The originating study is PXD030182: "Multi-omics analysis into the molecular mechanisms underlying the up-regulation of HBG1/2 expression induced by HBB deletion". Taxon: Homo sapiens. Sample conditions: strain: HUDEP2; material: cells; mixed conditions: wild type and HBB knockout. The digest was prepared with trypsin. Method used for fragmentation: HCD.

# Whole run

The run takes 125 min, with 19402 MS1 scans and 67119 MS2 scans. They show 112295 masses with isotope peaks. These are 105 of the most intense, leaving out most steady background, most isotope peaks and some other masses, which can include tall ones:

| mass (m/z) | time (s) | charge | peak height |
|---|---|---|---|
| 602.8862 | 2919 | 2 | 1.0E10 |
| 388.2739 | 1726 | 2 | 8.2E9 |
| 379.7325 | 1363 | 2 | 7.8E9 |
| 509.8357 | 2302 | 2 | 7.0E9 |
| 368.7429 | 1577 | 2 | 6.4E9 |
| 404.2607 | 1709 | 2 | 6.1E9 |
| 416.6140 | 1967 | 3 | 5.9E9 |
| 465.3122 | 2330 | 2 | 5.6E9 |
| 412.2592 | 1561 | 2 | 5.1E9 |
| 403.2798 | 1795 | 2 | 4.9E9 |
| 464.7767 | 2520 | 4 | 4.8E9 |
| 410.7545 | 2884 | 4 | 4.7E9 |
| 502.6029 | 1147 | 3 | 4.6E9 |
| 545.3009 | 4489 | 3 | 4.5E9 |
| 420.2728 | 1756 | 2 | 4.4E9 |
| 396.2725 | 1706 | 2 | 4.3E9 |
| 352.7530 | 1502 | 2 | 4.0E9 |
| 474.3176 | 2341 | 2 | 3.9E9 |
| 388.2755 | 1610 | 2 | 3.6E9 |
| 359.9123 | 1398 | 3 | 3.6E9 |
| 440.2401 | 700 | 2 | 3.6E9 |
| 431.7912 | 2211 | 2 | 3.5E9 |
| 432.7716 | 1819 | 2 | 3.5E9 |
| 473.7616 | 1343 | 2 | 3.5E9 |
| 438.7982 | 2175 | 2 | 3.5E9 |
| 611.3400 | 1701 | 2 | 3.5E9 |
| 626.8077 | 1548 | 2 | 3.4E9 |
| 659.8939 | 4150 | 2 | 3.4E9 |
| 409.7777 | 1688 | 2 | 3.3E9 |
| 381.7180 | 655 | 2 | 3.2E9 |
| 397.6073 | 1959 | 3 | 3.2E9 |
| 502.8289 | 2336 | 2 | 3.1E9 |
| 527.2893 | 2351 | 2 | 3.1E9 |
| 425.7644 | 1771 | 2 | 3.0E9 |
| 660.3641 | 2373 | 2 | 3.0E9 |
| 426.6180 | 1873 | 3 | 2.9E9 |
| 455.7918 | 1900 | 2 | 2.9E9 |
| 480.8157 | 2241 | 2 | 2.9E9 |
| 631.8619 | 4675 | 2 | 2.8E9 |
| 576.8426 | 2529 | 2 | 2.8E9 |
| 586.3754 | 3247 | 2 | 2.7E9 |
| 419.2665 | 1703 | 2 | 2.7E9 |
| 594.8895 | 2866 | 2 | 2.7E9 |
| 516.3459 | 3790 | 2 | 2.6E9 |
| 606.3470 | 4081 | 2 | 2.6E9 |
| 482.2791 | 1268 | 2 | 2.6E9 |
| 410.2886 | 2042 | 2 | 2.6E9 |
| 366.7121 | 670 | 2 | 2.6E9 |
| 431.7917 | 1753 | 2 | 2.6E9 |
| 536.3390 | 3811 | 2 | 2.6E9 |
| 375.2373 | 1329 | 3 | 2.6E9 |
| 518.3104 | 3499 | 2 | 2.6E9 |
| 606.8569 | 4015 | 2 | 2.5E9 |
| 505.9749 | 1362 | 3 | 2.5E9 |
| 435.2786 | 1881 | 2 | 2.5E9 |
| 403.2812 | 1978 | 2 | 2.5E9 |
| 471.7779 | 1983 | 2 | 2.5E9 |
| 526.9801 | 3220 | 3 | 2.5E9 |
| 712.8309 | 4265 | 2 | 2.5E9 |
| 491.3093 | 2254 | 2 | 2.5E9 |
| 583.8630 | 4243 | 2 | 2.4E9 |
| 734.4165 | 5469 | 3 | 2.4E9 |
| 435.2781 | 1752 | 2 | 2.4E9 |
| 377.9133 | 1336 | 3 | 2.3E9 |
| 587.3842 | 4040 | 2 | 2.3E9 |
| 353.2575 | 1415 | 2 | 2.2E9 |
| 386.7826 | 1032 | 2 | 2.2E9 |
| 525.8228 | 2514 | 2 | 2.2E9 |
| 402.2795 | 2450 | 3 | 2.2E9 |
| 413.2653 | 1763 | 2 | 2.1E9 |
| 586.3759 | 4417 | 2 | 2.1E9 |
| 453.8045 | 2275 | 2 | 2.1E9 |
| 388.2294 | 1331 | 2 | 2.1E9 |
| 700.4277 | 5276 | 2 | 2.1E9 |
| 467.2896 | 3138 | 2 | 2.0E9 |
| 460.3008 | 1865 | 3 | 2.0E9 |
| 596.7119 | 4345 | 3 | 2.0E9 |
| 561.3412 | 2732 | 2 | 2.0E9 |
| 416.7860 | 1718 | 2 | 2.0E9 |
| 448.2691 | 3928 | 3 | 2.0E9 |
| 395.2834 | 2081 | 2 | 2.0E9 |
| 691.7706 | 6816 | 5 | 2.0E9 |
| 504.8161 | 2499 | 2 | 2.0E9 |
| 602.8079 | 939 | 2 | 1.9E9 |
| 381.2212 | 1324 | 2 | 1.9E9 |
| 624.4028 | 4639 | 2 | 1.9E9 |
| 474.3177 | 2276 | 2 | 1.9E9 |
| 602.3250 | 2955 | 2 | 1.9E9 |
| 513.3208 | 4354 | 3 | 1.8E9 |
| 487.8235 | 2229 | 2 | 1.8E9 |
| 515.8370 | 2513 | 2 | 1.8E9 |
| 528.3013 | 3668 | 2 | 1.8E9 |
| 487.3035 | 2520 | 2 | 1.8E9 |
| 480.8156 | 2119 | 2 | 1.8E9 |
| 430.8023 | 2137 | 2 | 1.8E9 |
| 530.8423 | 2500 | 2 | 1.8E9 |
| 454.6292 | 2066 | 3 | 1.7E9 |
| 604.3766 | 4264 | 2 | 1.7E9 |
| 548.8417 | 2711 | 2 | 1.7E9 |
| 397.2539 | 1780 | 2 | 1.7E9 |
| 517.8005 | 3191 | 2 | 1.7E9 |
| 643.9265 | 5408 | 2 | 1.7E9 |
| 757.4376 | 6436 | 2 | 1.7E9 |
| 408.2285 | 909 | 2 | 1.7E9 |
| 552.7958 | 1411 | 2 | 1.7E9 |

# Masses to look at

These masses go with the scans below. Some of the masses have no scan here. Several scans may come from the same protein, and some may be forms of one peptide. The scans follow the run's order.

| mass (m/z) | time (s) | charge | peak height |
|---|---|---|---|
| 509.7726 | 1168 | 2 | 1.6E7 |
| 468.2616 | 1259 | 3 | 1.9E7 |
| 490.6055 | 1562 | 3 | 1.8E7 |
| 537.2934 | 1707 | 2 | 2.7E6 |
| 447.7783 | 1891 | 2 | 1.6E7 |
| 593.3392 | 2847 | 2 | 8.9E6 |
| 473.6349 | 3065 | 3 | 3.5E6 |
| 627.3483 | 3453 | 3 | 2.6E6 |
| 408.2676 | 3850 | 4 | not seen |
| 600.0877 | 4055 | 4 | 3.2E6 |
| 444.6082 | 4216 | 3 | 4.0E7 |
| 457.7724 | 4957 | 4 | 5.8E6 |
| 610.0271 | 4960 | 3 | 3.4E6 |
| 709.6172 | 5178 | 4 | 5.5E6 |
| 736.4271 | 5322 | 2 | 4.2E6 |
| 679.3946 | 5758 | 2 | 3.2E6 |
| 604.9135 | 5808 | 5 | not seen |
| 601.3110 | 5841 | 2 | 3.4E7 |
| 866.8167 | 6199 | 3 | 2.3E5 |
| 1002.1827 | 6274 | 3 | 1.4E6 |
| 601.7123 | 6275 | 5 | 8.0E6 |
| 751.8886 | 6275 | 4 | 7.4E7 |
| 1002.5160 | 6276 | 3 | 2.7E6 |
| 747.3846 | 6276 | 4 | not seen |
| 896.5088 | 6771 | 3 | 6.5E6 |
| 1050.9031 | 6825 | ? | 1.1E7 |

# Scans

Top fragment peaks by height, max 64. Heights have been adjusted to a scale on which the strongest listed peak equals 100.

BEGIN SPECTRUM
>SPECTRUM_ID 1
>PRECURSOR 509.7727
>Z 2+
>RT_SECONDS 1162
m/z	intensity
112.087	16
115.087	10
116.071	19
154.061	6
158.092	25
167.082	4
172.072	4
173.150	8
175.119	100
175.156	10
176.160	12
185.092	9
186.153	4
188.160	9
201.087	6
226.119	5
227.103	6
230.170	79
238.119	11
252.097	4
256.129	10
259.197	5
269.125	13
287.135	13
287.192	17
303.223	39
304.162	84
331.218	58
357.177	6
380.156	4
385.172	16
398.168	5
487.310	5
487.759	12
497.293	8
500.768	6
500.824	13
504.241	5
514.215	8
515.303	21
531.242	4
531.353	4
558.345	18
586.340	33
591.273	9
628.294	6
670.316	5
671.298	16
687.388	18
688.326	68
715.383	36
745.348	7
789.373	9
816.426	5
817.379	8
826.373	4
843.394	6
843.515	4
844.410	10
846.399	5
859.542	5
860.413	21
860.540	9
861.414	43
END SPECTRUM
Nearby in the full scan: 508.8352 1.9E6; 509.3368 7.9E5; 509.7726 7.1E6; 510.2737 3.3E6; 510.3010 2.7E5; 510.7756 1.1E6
ID: (+229.16)-TPSAEER (confidence 99%)
Fragment matches: immonium R-NH3 at 112.09, y1-NH3 at 158.09, int(PS-H2O) at 167.08, y1 at 175.12, int(PS) at 185.09, int(AE) at 201.09, intact tag at 230.17, int(PSA-H2O) at 238.12, int(PSA) at 256.13, y2-NH3 at 287.14, a1 at 303.22, y2 at 304.16, b1 at 331.22, int(PSAE) at 385.17, a3 at 487.31, b3-H2O at 497.29, prec-H2O++ at 500.77, y4 at 504.24, int(PSAEE) at 514.22, b3 at 515.30, a4 at 558.35, b4 at 586.34, y5 at 591.27, y6-H2O at 670.32, y6-NH3 at 671.30, a5 at 687.39, y6 at 688.33, b5 at 715.38

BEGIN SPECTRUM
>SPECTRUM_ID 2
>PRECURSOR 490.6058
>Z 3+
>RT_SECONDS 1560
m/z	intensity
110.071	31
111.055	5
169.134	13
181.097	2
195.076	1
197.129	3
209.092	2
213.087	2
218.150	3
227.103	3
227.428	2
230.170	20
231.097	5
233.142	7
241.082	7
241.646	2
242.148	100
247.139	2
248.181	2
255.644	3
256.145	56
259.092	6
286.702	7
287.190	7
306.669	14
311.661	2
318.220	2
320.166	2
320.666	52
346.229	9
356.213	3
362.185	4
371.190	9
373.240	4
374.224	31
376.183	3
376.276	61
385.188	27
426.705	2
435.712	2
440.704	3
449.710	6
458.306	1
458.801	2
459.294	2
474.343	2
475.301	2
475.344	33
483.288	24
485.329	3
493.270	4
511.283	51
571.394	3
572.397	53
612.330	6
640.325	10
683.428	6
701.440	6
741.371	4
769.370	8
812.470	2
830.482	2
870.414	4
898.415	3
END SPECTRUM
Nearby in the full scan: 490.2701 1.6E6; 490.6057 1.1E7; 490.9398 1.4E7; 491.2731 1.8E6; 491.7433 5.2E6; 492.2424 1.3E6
ID: (+229.16)-GSHEEEPVK(+229.16) (confidence 99%)
Fragment matches: immonium H at 110.07, int(PV-CO) at 169.13, int(PV) at 197.13, int(EP-H2O) at 209.09, int(EP) at 227.10, intact tag at 230.17, int(EE-CO) at 231.10, int(EE-H2O) at 241.08, b3-H2O++ at 247.14, b3++ at 256.15, int(EE) at 259.09, y3++ at 286.70, b1 at 287.19, b4-H2O++ at 311.66, b4++ at 320.67, a2 at 346.23, b2-H2O at 356.21, b2 at 374.22, b5-H2O++ at 376.18, y1 at 376.28, b5++ at 385.19, b6-H2O++ at 440.70, b6++ at 449.71, y2 at 475.34, a3 at 483.29, b3-H2O at 493.27, b3 at 511.28, y3 at 572.40, a4 at 612.33, b4 at 640.33, y4-H2O at 683.43, y4 at 701.44, a5 at 741.37, b5 at 769.37, y5-H2O at 812.47, y5 at 830.48, a6 at 870.41, b6 at 898.42

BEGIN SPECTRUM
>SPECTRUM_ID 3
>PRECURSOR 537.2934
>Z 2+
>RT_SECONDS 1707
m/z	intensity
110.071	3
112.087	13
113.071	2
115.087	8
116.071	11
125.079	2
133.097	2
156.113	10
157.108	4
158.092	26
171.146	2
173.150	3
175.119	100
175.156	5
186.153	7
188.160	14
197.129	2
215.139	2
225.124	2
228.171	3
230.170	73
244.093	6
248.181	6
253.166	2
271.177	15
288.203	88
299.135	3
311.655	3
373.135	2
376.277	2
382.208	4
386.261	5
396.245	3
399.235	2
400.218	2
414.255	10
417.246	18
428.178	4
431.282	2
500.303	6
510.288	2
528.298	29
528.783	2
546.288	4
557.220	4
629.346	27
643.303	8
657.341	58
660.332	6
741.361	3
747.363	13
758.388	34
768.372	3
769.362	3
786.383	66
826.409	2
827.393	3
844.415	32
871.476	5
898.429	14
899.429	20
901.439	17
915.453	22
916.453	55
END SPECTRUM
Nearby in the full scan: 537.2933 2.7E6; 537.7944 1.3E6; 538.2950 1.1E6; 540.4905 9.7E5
ID: (+229.16)-PSNEELR (confidence 99%)
Fragment matches: immonium R-NH3 at 112.09, y1-H2O at 157.11, y1-NH3 at 158.09, y1 at 175.12, intact tag at 230.17, int(NE) at 244.09, y2-NH3 at 271.18, y2 at 288.20, int(NEE) at 373.14, a2 at 386.26, b2-H2O at 396.25, y3-H2O at 399.24, y3-NH3 at 400.22, b2 at 414.26, y3 at 417.25, a3 at 500.30, b3-H2O at 510.29, b3 at 528.30, prec-NH3++ at 528.78, y4 at 546.29, a4 at 629.35, y5-NH3 at 643.30, b4 at 657.34, y5 at 660.33, y6 at 747.36, a5 at 758.39, b5-H2O at 768.37, b5-NH3 at 769.36, b5 at 786.38

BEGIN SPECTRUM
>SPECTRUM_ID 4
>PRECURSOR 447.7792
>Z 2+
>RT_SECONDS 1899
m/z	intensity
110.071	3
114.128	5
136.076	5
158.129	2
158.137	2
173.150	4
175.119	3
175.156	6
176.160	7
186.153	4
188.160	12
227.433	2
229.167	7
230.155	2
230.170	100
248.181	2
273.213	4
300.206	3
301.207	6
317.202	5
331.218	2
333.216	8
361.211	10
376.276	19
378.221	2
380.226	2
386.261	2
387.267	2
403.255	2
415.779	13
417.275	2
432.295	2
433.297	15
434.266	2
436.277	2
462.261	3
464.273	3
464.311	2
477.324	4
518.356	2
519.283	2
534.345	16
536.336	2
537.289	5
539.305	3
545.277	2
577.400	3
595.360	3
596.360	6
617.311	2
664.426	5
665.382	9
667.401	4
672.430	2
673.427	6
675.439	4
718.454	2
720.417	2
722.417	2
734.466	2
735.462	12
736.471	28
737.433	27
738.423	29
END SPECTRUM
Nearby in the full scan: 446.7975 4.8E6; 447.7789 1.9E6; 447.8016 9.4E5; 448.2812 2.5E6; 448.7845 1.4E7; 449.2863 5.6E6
ID: unknown

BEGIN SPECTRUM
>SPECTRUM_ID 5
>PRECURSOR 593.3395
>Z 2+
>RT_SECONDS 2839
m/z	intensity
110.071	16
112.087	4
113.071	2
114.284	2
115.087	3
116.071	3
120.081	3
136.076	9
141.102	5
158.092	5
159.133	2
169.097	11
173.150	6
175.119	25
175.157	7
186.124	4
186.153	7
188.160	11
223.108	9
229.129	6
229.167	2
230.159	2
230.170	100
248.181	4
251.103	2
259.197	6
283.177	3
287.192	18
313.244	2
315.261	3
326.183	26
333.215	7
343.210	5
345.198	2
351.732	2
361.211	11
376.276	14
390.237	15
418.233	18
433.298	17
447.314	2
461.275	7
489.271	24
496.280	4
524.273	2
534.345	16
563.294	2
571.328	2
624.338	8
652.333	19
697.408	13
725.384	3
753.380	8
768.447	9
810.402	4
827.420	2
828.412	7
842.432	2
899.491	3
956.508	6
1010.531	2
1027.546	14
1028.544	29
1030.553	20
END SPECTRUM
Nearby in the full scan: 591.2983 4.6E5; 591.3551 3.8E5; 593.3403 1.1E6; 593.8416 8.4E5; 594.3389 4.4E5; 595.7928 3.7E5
ID: (+229.16)-GMAYTGK(+229.16) (confidence 99%)
Fragment matches: immonium Y at 136.08, intact tag at 230.17, a1 at 259.20, b1 at 287.19, y1 at 376.28, a2 at 390.24, b2 at 418.23, y2 at 433.30, a3 at 461.28, b3 at 489.27, y3 at 534.35, a4 at 624.34, b4 at 652.33, y4 at 697.41, a5 at 725.38, b5 at 753.38, y5 at 768.45, b6 at 810.40, y6 at 899.49

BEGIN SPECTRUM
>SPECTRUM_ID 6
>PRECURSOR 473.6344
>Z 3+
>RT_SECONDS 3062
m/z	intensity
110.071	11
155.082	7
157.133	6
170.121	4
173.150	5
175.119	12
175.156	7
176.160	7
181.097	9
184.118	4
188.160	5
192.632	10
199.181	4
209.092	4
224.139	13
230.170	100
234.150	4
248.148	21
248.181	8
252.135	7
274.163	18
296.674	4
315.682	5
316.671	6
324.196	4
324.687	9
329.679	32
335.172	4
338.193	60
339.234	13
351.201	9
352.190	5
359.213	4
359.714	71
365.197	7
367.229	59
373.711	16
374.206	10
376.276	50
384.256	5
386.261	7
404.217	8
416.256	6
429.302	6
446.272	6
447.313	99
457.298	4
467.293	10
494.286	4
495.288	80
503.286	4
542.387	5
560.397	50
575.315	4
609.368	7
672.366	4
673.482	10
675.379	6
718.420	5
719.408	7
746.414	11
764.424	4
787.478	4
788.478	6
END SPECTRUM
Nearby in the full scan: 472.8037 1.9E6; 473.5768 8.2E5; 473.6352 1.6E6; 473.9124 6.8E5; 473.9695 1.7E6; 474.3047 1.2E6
ID: (+229.16)-HQPT(-18.01)AIIAK(+229.16) (confidence 90%)
Fragment matches: immonium H at 110.07, int(T(-18.01)A) at 155.08, int(PT(-18.01)) at 181.10, b1++ at 184.12, intact tag at 230.17, b2++ at 248.15, int(PT(-18.01)A) at 252.14, b3++ at 296.67, b4-NH3++ at 329.68, b4++ at 338.19, a1 at 339.23, b5-NH3++ at 365.20, b1 at 367.23, b5++ at 373.71, y1 at 376.28, y2-H2O at 429.30, y2 at 447.31, a2 at 467.29, b2 at 495.29, y3-H2O at 542.39, y3 at 560.40, b3-NH3 at 575.32, y4 at 673.48, b4 at 675.38, a5 at 718.42, b5 at 746.41

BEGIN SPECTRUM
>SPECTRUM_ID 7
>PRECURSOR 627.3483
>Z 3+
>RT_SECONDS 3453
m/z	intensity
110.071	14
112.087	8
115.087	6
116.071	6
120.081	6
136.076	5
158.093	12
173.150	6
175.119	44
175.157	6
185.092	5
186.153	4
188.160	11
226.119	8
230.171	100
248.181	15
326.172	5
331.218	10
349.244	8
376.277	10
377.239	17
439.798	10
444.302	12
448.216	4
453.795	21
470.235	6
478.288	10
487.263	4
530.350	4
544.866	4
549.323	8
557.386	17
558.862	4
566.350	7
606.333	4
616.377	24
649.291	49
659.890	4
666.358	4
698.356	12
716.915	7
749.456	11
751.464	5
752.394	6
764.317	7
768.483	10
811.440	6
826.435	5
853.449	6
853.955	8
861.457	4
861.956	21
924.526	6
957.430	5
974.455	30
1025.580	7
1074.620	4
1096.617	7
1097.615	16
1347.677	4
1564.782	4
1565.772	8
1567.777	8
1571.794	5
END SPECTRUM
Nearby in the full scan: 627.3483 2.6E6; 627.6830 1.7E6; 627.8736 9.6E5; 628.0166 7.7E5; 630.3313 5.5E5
ID: (+229.16)-FTAK(+229.16)PLDSNSGER (confidence 99%)
Fragment matches: immonium R-NH3 at 112.09, immonium F at 120.08, y1-NH3 at 158.09, y1 at 175.12, intact tag at 230.17, int(PLD) at 326.17, a1 at 349.24, b1 at 377.24, y4 at 448.22, b4++ at 453.80, b2 at 478.29, int(TAK(+229.16)) at 530.35, b3 at 549.32, b6++ at 558.86, b7++ at 616.38, y6 at 649.29, b8++ at 659.89, y10++ at 666.36, b9++ at 716.92, y7 at 764.32, y9-NH3 at 957.43, y9 at 974.46
Probable second peptide in the scan: (+229.16)-TILPNPQSR/2 at m/z 627.87, with b2 at 444.30, y4 at 487.26, b3 at 557.39, y6 at 698.36, b5 at 768.48, y7 at 811.44, y8 at 924.53

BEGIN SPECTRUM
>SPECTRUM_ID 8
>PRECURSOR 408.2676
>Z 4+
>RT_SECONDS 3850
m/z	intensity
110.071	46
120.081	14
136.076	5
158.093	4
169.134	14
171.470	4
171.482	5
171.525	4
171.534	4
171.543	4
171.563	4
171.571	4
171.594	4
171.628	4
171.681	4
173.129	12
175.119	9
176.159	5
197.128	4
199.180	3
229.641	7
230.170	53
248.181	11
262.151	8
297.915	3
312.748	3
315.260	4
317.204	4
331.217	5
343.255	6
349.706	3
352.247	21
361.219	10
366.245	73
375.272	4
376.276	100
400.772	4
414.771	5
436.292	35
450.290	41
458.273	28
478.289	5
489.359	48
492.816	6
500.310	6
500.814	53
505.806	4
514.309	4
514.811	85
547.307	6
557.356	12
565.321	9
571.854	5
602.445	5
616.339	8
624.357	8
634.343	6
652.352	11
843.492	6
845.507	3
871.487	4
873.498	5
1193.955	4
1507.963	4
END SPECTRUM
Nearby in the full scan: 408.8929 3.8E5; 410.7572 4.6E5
ID: (+229.16)-SGK(+229.16)PAELLK(+229.16) (confidence 99%)
Fragment matches: intact tag at 230.17, b1 at 317.20, b3++ at 366.25, y1 at 376.28, b4++ at 414.77, b5++ at 450.29, y2 at 489.36, b6-H2O++ at 505.81, b6++ at 514.81, y3 at 602.45

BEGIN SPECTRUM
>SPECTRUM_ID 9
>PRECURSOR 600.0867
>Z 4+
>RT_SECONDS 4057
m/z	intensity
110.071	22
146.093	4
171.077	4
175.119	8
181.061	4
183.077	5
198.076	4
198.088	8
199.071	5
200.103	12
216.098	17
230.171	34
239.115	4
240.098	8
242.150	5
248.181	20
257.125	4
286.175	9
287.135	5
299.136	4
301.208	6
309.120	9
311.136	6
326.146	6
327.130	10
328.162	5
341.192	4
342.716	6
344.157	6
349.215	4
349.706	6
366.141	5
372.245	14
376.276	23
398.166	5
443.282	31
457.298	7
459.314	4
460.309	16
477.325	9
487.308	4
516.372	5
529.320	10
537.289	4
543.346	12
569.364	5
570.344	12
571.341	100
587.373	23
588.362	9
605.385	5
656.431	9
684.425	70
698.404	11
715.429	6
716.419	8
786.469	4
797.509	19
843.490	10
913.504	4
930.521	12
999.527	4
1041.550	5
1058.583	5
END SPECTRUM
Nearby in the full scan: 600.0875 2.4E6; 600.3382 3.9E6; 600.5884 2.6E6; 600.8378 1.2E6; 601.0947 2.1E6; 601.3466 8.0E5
ID: none found

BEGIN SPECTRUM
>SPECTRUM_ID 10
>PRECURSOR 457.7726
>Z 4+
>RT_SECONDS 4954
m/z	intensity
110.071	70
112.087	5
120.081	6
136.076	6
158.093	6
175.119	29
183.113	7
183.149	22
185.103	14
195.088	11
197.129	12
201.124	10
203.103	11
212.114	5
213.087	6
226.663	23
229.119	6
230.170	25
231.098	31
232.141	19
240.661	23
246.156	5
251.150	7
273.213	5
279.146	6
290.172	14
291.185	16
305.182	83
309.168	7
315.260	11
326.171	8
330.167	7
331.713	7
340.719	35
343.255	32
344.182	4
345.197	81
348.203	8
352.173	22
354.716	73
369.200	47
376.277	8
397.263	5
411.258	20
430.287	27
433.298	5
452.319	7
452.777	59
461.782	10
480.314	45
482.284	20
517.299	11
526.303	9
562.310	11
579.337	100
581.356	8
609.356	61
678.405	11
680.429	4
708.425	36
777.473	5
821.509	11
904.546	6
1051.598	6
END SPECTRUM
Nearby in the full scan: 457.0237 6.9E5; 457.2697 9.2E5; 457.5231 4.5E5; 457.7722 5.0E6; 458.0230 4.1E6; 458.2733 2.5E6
ID: (+229.16)-LHEVLTEVVPIHGR (confidence 99%)
Fragment matches: immonium H at 110.07, immonium R-NH3 at 112.09, y1-NH3 at 158.09, y1 at 175.12, y3++ at 185.10, int(HG) at 195.09, int(VP) at 197.13, int(EV-CO) at 201.12, int(TE-CO) at 203.10, int(TE-H2O) at 213.09, int(EV) at 229.12, intact tag at 230.17, int(TE) at 231.10, y2 at 232.14, b2++ at 240.66, int(IH) at 251.15, y5++ at 290.17, b3++ at 305.18, a1 at 315.26, int(LTE-H2O) at 326.17, int(TEV) at 330.17, b1 at 343.26, int(LTE) at 344.18, int(PIH) at 348.20, y3-NH3 at 352.17, b4++ at 354.72, y3 at 369.20, b5++ at 411.26, a2 at 452.32, b6-H2O++ at 452.78, b6++ at 461.78, b2 at 480.31, y4 at 482.28, b7-H2O++ at 517.30, b7++ at 526.30, y5-NH3 at 562.31, y5 at 579.34, a3 at 581.36, b3 at 609.36, y6 at 678.41, a4 at 680.43, b4 at 708.43, y7 at 777.47, b5 at 821.51, b6-H2O at 904.55, b7 at 1051.60

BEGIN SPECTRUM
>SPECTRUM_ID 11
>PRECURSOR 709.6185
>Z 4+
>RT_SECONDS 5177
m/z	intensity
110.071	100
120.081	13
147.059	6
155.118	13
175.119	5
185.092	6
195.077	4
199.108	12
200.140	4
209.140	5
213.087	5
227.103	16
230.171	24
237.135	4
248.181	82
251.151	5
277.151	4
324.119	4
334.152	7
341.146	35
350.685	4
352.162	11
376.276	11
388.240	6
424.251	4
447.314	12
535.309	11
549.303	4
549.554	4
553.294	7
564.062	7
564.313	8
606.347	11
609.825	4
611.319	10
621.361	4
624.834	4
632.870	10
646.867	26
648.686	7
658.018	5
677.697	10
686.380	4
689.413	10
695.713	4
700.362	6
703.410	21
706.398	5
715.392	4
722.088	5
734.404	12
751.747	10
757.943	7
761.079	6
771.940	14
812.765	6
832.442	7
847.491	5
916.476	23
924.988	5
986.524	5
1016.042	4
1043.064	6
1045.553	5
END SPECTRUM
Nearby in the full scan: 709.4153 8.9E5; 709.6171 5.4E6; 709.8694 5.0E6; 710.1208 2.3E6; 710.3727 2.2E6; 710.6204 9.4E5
ID: unassigned

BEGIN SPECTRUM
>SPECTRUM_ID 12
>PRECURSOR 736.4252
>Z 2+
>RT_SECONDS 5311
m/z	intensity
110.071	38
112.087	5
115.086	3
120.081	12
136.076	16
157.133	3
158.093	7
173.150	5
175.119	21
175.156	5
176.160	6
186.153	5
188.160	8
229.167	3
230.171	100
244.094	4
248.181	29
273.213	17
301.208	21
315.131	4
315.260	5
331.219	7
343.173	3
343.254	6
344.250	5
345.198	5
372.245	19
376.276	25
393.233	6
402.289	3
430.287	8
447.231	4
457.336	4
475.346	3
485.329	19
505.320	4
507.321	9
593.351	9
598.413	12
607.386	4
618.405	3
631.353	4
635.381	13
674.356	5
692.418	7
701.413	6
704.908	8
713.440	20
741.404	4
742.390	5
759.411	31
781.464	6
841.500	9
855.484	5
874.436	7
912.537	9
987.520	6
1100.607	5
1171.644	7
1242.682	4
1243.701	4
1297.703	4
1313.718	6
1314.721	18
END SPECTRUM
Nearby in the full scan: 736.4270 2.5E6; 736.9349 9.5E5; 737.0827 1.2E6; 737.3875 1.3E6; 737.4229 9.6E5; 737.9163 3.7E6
ID: (+229.16)-AALLDQALSNAR (confidence 99%)
Fragment matches: immonium R-NH3 at 112.09, y1-NH3 at 158.09, y1 at 175.12, intact tag at 230.17, a1 at 273.21, b1 at 301.21, int(DQA) at 315.13, y3-NH3 at 343.17, a2 at 344.25, b2 at 372.25, y4 at 447.23, a3 at 457.34, b3 at 485.33, b4 at 598.41, y6 at 631.35, b5 at 713.44, y7-H2O at 741.40, y7-NH3 at 742.39, y7 at 759.41, b6 at 841.50, y8 at 874.44, b7 at 912.54, y9 at 987.52, y10 at 1100.61, y11 at 1171.64

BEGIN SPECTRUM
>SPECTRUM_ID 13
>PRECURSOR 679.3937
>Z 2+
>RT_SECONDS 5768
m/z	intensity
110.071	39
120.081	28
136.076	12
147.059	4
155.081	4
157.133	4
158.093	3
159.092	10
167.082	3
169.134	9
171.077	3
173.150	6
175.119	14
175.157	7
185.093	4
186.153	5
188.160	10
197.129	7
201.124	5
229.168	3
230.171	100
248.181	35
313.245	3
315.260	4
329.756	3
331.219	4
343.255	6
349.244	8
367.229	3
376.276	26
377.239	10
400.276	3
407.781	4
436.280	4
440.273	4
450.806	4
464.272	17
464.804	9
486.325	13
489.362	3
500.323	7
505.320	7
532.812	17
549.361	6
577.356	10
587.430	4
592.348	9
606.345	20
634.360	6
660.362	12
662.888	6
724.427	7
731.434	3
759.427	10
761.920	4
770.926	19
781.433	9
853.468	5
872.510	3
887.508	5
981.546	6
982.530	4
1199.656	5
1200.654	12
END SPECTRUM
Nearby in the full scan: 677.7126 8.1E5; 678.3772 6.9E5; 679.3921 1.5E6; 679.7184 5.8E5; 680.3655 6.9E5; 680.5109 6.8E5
ID: (+229.16)-FSIFEEK(+229.16) (confidence 98%)
Fragment matches: immonium F at 120.08, intact tag at 230.17, a1 at 349.24, y1 at 376.28, b1 at 377.24, a2 at 436.28, b2 at 464.27, y2 at 505.32, a3 at 549.36, b3 at 577.36, y3 at 634.36, b4 at 724.43, y4 at 781.43, b5 at 853.47, y6 at 981.55

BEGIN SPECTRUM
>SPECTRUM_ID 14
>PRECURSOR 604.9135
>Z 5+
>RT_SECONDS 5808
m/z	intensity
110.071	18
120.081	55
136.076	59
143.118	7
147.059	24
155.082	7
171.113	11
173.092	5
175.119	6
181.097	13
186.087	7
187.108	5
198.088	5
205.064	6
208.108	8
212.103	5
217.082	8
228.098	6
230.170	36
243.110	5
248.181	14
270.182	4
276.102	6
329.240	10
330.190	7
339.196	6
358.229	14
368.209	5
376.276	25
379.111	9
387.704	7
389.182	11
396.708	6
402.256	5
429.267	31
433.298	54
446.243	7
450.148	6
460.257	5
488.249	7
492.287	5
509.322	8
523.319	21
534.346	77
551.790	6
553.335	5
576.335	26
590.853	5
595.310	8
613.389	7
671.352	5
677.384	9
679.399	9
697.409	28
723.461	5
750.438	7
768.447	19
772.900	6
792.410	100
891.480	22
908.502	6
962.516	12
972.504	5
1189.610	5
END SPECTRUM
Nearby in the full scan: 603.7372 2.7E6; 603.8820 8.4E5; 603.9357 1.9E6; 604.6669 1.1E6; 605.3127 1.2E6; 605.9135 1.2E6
Compared with scan 5, the neutral mass is about 1834.87 Da heavier. Recurring here: that scan's y1, y2, y3, y4 and y5.
ID: [+229.1629]-QAFTDVATGSLGQGLGAAC[+71.0371]GM[+15.9949]AYTGK[+229.1629] (confidence 90%)
Fragment matches: immonium F at 120.08, immonium Y at 136.08, int(VA-CO) at 143.12, int(AT-H2O) at 155.08, int(VA) at 171.11, int(AT) at 173.09, int(GQ) at 186.09, int(GM[+15.9949]) at 205.06, int(TD) at 217.08, intact tag at 230.17, int(GQG) at 243.11, int(GM[+15.9949]A) at 276.10, b1 at 358.23, y1 at 376.28, int(C[+71.0371]GM[+15.9949]) at 379.11, b2 at 429.27, y2 at 433.30, int(AC[+71.0371]GM[+15.9949]) at 450.15, y3 at 534.35, b3 at 576.34, b4 at 677.38, y4-H2O at 679.40, y4 at 697.41, y5-H2O at 750.44, y5 at 768.45, b5 at 792.41, b6 at 891.48, y7-CH4SO at 908.50, b7 at 962.52, y7 at 972.50, b10-H2O at 1189.61

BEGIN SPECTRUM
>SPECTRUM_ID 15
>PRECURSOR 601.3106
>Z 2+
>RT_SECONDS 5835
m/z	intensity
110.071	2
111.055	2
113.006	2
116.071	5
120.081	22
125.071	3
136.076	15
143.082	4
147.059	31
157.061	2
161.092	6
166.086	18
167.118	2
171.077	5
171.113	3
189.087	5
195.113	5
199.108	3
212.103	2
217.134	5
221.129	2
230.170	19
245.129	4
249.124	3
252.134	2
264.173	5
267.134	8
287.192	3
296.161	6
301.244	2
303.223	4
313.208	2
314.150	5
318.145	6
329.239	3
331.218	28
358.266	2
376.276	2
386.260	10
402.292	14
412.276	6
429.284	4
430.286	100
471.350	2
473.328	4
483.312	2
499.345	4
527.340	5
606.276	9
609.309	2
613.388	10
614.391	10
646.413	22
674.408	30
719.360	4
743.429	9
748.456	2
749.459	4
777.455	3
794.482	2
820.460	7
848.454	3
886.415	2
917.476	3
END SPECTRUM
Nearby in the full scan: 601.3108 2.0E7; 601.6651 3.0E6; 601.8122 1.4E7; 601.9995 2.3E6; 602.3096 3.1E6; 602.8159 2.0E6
ID: [+229.1629]-TVPFC[+71.0371]STF (confidence 90%)
Fragment matches: immonium F at 120.08, int(ST-CO) at 161.09, y1 at 166.09, int(ST-H2O) at 171.08, int(ST) at 189.09, int(PF-CO) at 217.13, intact tag at 230.17, int(PF) at 245.13, y2-H2O at 249.12, y2 at 267.13, a1 at 303.22, b1 at 331.22, a2 at 402.29, b2-H2O at 412.28, b2 at 430.29, a3 at 499.35, b3 at 527.34, a4 at 646.41, b4 at 674.41, a5 at 820.46, b5 at 848.45, b6-H2O at 917.48

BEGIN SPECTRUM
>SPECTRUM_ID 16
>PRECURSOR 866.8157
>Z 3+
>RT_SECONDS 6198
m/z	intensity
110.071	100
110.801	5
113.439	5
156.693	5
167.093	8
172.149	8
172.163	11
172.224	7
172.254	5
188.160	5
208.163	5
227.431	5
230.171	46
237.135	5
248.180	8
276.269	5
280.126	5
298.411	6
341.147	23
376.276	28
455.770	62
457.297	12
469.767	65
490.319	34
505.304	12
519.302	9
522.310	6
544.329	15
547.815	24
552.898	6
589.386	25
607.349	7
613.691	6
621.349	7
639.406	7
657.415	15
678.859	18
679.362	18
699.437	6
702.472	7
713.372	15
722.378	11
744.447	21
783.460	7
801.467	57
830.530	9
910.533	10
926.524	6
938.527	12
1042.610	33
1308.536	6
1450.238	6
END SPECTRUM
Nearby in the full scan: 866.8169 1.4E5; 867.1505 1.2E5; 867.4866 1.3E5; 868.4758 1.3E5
ID: (+229.16)-NLSLSGHVGFDSLPDQLVNK(+229.16) (confidence 99%)
Fragment matches: immonium H at 110.07, intact tag at 230.17, int(HV) at 237.14, int(PDQ) at 341.15, y1 at 376.28, b2 at 457.30, b7++ at 469.77, y2 at 490.32, b8++ at 519.30, b3 at 544.33, b9++ at 547.82, y3 at 589.39, b10++ at 621.35, b4-H2O at 639.41, b4 at 657.42, b11++ at 678.86, b11++ isotope at 679.36, y4 at 702.47, b12-H2O++ at 713.37, b12++ at 722.38, b5 at 744.45, b6-H2O at 783.46, b6 at 801.47, y5 at 830.53, a7 at 910.53, b7 at 938.53, y7 at 1042.61

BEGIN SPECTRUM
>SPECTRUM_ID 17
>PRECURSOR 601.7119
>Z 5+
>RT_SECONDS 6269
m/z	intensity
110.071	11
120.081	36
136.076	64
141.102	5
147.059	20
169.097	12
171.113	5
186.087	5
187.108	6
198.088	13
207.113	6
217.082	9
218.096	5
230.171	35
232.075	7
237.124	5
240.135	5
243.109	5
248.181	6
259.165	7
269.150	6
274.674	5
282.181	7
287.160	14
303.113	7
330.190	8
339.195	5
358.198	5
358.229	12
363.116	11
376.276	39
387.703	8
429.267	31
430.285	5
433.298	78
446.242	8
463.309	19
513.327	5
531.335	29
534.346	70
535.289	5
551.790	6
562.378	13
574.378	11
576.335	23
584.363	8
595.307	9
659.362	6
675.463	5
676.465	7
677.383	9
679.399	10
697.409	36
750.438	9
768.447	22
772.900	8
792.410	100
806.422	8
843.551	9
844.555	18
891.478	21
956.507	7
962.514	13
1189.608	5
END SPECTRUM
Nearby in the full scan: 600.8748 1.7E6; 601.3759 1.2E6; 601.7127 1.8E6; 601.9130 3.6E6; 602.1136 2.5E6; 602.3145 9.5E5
Relative to scan 14, the neutral mass is about 16.01 Da lighter. Recurring here: that scan's b5, b6, b7, y1, y2, y3, y4 and y5. Moved by the same mass: that scan's y7 to 956.51.
ID: [+229.1629]-QAFTDVATGSLGQGLGAAC[+71.0371]GMAYTGK[+229.1629] (confidence 90%)
Fragment matches: immonium F at 120.08, immonium Y at 136.08, int(VA) at 171.11, int(GQ) at 186.09, int(TD) at 217.08, intact tag at 230.17, int(C[+71.0371]G) at 232.08, int(GQG) at 243.11, y3-NH3++ at 259.17, int(AC[+71.0371]G) at 303.11, b1 at 358.23, int(C[+71.0371]GM) at 363.12, y1 at 376.28, b2 at 429.27, y2 at 433.30, y3 at 534.35, b3 at 576.34, b4 at 677.38, y4-H2O at 679.40, y4 at 697.41, y5-H2O at 750.44, y5 at 768.45, b5 at 792.41, b6 at 891.48, y7 at 956.51, b7 at 962.51, b10-H2O at 1189.61

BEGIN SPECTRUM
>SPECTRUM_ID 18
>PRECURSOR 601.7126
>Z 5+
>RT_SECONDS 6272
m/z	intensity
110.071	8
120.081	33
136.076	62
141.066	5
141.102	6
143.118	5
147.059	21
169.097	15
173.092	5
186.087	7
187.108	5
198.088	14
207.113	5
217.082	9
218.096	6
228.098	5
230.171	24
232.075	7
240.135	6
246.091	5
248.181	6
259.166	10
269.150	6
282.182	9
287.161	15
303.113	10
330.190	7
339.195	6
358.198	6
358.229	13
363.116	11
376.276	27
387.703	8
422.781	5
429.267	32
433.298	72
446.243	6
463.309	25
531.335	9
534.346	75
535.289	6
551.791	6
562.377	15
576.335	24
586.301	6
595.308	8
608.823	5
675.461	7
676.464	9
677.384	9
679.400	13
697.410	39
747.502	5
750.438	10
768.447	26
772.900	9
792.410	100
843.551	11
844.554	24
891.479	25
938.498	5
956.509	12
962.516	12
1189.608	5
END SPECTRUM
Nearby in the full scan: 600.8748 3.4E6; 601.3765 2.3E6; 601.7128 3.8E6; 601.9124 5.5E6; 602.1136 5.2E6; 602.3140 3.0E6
Same precursor as scan 17 and at about the same time. Recurring here: that scan's b6, b7, y1, y2, y3, y4, y5 and y7.
ID: [+229.1629]-QAFTDVATGSLGQGLGAAC[+71.0371]GMAYTGK[+229.1629] (confidence 90%)
Fragment matches: immonium F at 120.08, immonium Y at 136.08, int(AT) at 173.09, int(GQ) at 186.09, int(TD) at 217.08, int(AC[+71.0371]-CO) at 218.10, intact tag at 230.17, int(C[+71.0371]G) at 232.08, int(AC[+71.0371]) at 246.09, y3-NH3++ at 259.17, int(AC[+71.0371]G) at 303.11, b1 at 358.23, int(C[+71.0371]GM) at 363.12, y1 at 376.28, b2 at 429.27, y2 at 433.30, y3 at 534.35, b3 at 576.34, b4 at 677.38, y4-H2O at 679.40, y4 at 697.41, y5-H2O at 750.44, y5 at 768.45, b5 at 792.41, b6 at 891.48, y7-H2O at 938.50, y7 at 956.51, b7 at 962.52, b10-H2O at 1189.61

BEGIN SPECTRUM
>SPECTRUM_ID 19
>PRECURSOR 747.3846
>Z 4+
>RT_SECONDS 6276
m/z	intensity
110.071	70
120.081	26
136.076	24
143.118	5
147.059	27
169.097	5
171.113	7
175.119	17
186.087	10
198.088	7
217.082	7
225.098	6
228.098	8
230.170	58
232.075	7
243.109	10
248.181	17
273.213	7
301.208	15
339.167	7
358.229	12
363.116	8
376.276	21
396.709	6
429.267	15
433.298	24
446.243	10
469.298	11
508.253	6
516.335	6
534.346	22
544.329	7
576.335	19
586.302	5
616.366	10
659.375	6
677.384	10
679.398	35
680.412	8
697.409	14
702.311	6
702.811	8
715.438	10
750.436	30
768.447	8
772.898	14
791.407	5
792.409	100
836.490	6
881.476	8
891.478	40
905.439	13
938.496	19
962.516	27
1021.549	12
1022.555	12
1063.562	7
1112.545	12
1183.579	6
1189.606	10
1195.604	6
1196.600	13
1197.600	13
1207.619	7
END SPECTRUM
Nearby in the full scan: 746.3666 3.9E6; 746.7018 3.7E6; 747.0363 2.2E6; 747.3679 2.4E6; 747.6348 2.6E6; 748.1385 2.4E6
ID: no reliable match

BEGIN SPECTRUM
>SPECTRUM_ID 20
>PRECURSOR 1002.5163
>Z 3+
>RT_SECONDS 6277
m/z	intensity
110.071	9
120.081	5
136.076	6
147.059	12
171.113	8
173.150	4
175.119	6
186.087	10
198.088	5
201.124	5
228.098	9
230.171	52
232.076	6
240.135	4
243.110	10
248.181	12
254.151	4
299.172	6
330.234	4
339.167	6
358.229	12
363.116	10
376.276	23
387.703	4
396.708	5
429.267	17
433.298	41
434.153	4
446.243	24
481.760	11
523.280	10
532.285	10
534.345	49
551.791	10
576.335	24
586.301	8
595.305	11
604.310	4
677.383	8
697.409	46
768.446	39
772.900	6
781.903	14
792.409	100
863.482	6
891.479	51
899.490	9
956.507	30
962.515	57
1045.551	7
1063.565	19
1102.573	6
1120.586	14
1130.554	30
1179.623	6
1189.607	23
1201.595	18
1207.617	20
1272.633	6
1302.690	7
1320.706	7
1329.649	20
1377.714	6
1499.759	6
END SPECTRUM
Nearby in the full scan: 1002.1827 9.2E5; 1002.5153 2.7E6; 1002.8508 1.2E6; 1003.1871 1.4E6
ID: [+229.1629]-QAFTDVATGSLGQGLGAAC[+71.0371]GMAYTGK[+229.1629] as its M+1 isotope (confidence 90%)
Fragment matches: immonium F at 120.08, immonium Y at 136.08, int(VA) at 171.11, int(GQ) at 186.09, int(SL) at 201.12, intact tag at 230.17, int(C[+71.0371]G) at 232.08, int(GQG) at 243.11, int(LGQ) at 299.17, a1 at 330.23, b1 at 358.23, int(C[+71.0371]GM) at 363.12, y1 at 376.28, b2 at 429.27, y2 at 433.30, int(AC[+71.0371]GM) at 434.15, y3 at 534.35, b3 at 576.34, b4 at 677.38, y4 at 697.41, y5 at 768.45, b5 at 792.41, a6 at 863.48, b6 at 891.48, y6 at 899.49, y7 at 956.51, b7 at 962.52, b8-H2O at 1045.55, b8 at 1063.57, b9-H2O at 1102.57, b9 at 1120.59, y8 at 1130.55, a10 at 1179.62, b10-H2O at 1189.61, y9 at 1201.60, b10 at 1207.62, y10 at 1272.63, b11-H2O at 1302.69, b11 at 1320.71, y11 at 1329.65, b12 at 1377.71, y13 at 1499.76

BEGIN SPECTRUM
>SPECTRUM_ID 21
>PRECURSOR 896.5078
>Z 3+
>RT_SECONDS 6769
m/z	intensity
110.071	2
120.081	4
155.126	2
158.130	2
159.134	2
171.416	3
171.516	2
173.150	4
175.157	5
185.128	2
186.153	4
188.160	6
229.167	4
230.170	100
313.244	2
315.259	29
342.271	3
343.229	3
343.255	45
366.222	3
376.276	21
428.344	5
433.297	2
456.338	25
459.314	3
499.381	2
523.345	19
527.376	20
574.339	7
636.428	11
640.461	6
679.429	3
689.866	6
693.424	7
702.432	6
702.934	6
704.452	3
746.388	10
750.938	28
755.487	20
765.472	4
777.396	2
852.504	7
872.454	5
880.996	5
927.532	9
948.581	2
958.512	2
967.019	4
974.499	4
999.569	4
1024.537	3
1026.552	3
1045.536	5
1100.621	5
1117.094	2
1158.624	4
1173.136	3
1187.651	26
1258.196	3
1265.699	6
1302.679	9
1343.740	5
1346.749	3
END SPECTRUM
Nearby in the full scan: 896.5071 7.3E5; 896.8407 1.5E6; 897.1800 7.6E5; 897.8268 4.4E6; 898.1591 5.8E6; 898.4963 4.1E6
ID: (+229.16)-IIALDGDTK(+229.16)N(+0.98)STFSEIFK(+229.16) (confidence 99%)
Fragment matches: immonium F at 120.08, int(IA) at 185.13, intact tag at 230.17, a1 at 315.26, b1 at 343.26, y1 at 376.28, a2 at 428.34, b2 at 456.34, int(TK(+229.16)) at 459.31, a3 at 499.38, y2 at 523.35, b3 at 527.38, int(DTK(+229.16)) at 574.34, y3 at 636.43, b4 at 640.46, b9++ at 693.42, b10++ at 750.94, b5 at 755.49, y4 at 765.47, y5 at 852.50, y11++ at 881.00, b7 at 927.53, y13-NH3++ at 958.51, y13++ at 967.02, y6 at 999.57, y14++ at 1024.54, b15++ at 1026.55, y7 at 1100.62, y17++ at 1173.14, y8 at 1187.65, y9 at 1302.68

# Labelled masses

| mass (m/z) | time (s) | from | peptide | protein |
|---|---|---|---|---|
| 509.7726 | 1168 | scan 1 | (+229.16)-TPSAEER | DCAF6 |
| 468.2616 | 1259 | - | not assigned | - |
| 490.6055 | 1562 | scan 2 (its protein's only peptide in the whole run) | (+229.16)-GSHEEEPVK(+229.16) | HMG20B (rests on one peptide) |
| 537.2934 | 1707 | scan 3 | (+229.16)-PSNEELR | SEPTIN11 |
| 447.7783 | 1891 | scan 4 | not assigned | - |
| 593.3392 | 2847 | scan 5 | (+229.16)-GMAYTGK(+229.16) | TKT (or a close relative) |
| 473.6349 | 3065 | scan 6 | (+229.16)-HQPT(-18.01)AIIAK(+229.16) | TKT |
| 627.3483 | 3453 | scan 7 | (+229.16)-FTAK(+229.16)PLDSNSGER | DCAF6 |
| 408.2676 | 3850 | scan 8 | (+229.16)-SGK(+229.16)PAELLK(+229.16) | TKT |
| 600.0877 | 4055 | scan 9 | not assigned | - |
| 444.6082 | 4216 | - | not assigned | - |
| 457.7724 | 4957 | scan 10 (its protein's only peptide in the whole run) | (+229.16)-LHEVLTEVVPIHGR | TENT5C (rests on one peptide) |
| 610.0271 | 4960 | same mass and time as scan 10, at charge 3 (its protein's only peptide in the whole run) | (+229.16)-LHEVLTEVVPIHGR | TENT5C (rests on one peptide) |
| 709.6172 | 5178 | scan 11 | not assigned | - |
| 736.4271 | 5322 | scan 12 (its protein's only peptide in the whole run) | (+229.16)-AALLDQALSNAR | MACF1 (or a close relative) (rests on one peptide) |
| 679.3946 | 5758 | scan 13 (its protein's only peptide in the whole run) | (+229.16)-FSIFEEK(+229.16) | RWDD2B (rests on one peptide) |
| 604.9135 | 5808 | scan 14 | [+229.1629]-QAFTDVATGSLGQGLGAAC[+71.0371]GM[+15.9949]AYTGK[+229.1629] | TKT |
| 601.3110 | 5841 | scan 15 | [+229.1629]-TVPFC[+71.0371]STF | TKT |
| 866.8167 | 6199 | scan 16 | (+229.16)-NLSLSGHVGFDSLPDQLVNK(+229.16) | SEPTIN11 |
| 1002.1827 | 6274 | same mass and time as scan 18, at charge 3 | [+229.1629]-QAFTDVATGSLGQGLGAAC[+71.0371]GMAYTGK[+229.1629] | TKT |
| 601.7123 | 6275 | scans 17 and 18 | [+229.1629]-QAFTDVATGSLGQGLGAAC[+71.0371]GMAYTGK[+229.1629] | TKT |
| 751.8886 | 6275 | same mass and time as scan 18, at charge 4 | [+229.1629]-QAFTDVATGSLGQGLGAAC[+71.0371]GMAYTGK[+229.1629] | TKT |
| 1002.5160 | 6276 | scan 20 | [+229.1629]-QAFTDVATGSLGQGLGAAC[+71.0371]GMAYTGK[+229.1629] as its M+1 isotope | TKT |
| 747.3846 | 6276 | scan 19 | not assigned | - |
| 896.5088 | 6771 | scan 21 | (+229.16)-IIALDGDTK(+229.16)N(+0.98)STFSEIFK(+229.16) | TKT |
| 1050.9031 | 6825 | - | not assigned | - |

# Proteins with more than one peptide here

- Scans 1 and 7: 2 peptides of DDB1- and CUL4-associated factor 6 (DCAF6, Q58WW2). These scans cover residues 292-298 and 572-584 of its 860 residues.
- Scans 3 and 16: 2 peptides of Septin-11 (SEPTIN11, Q9NVA2). These scans cover residues 8-34 of its 429 residues.
- Scans 5, 6, 8, 14, 15, 17, 18, 20 and 21: 6 peptides of Transketolase (TKT, P29401). These scans cover residues 115-140, 233-241, 335-352, 382-389 and 595-603 of its 623 residues. 1 of the peptides could also come from a close relative.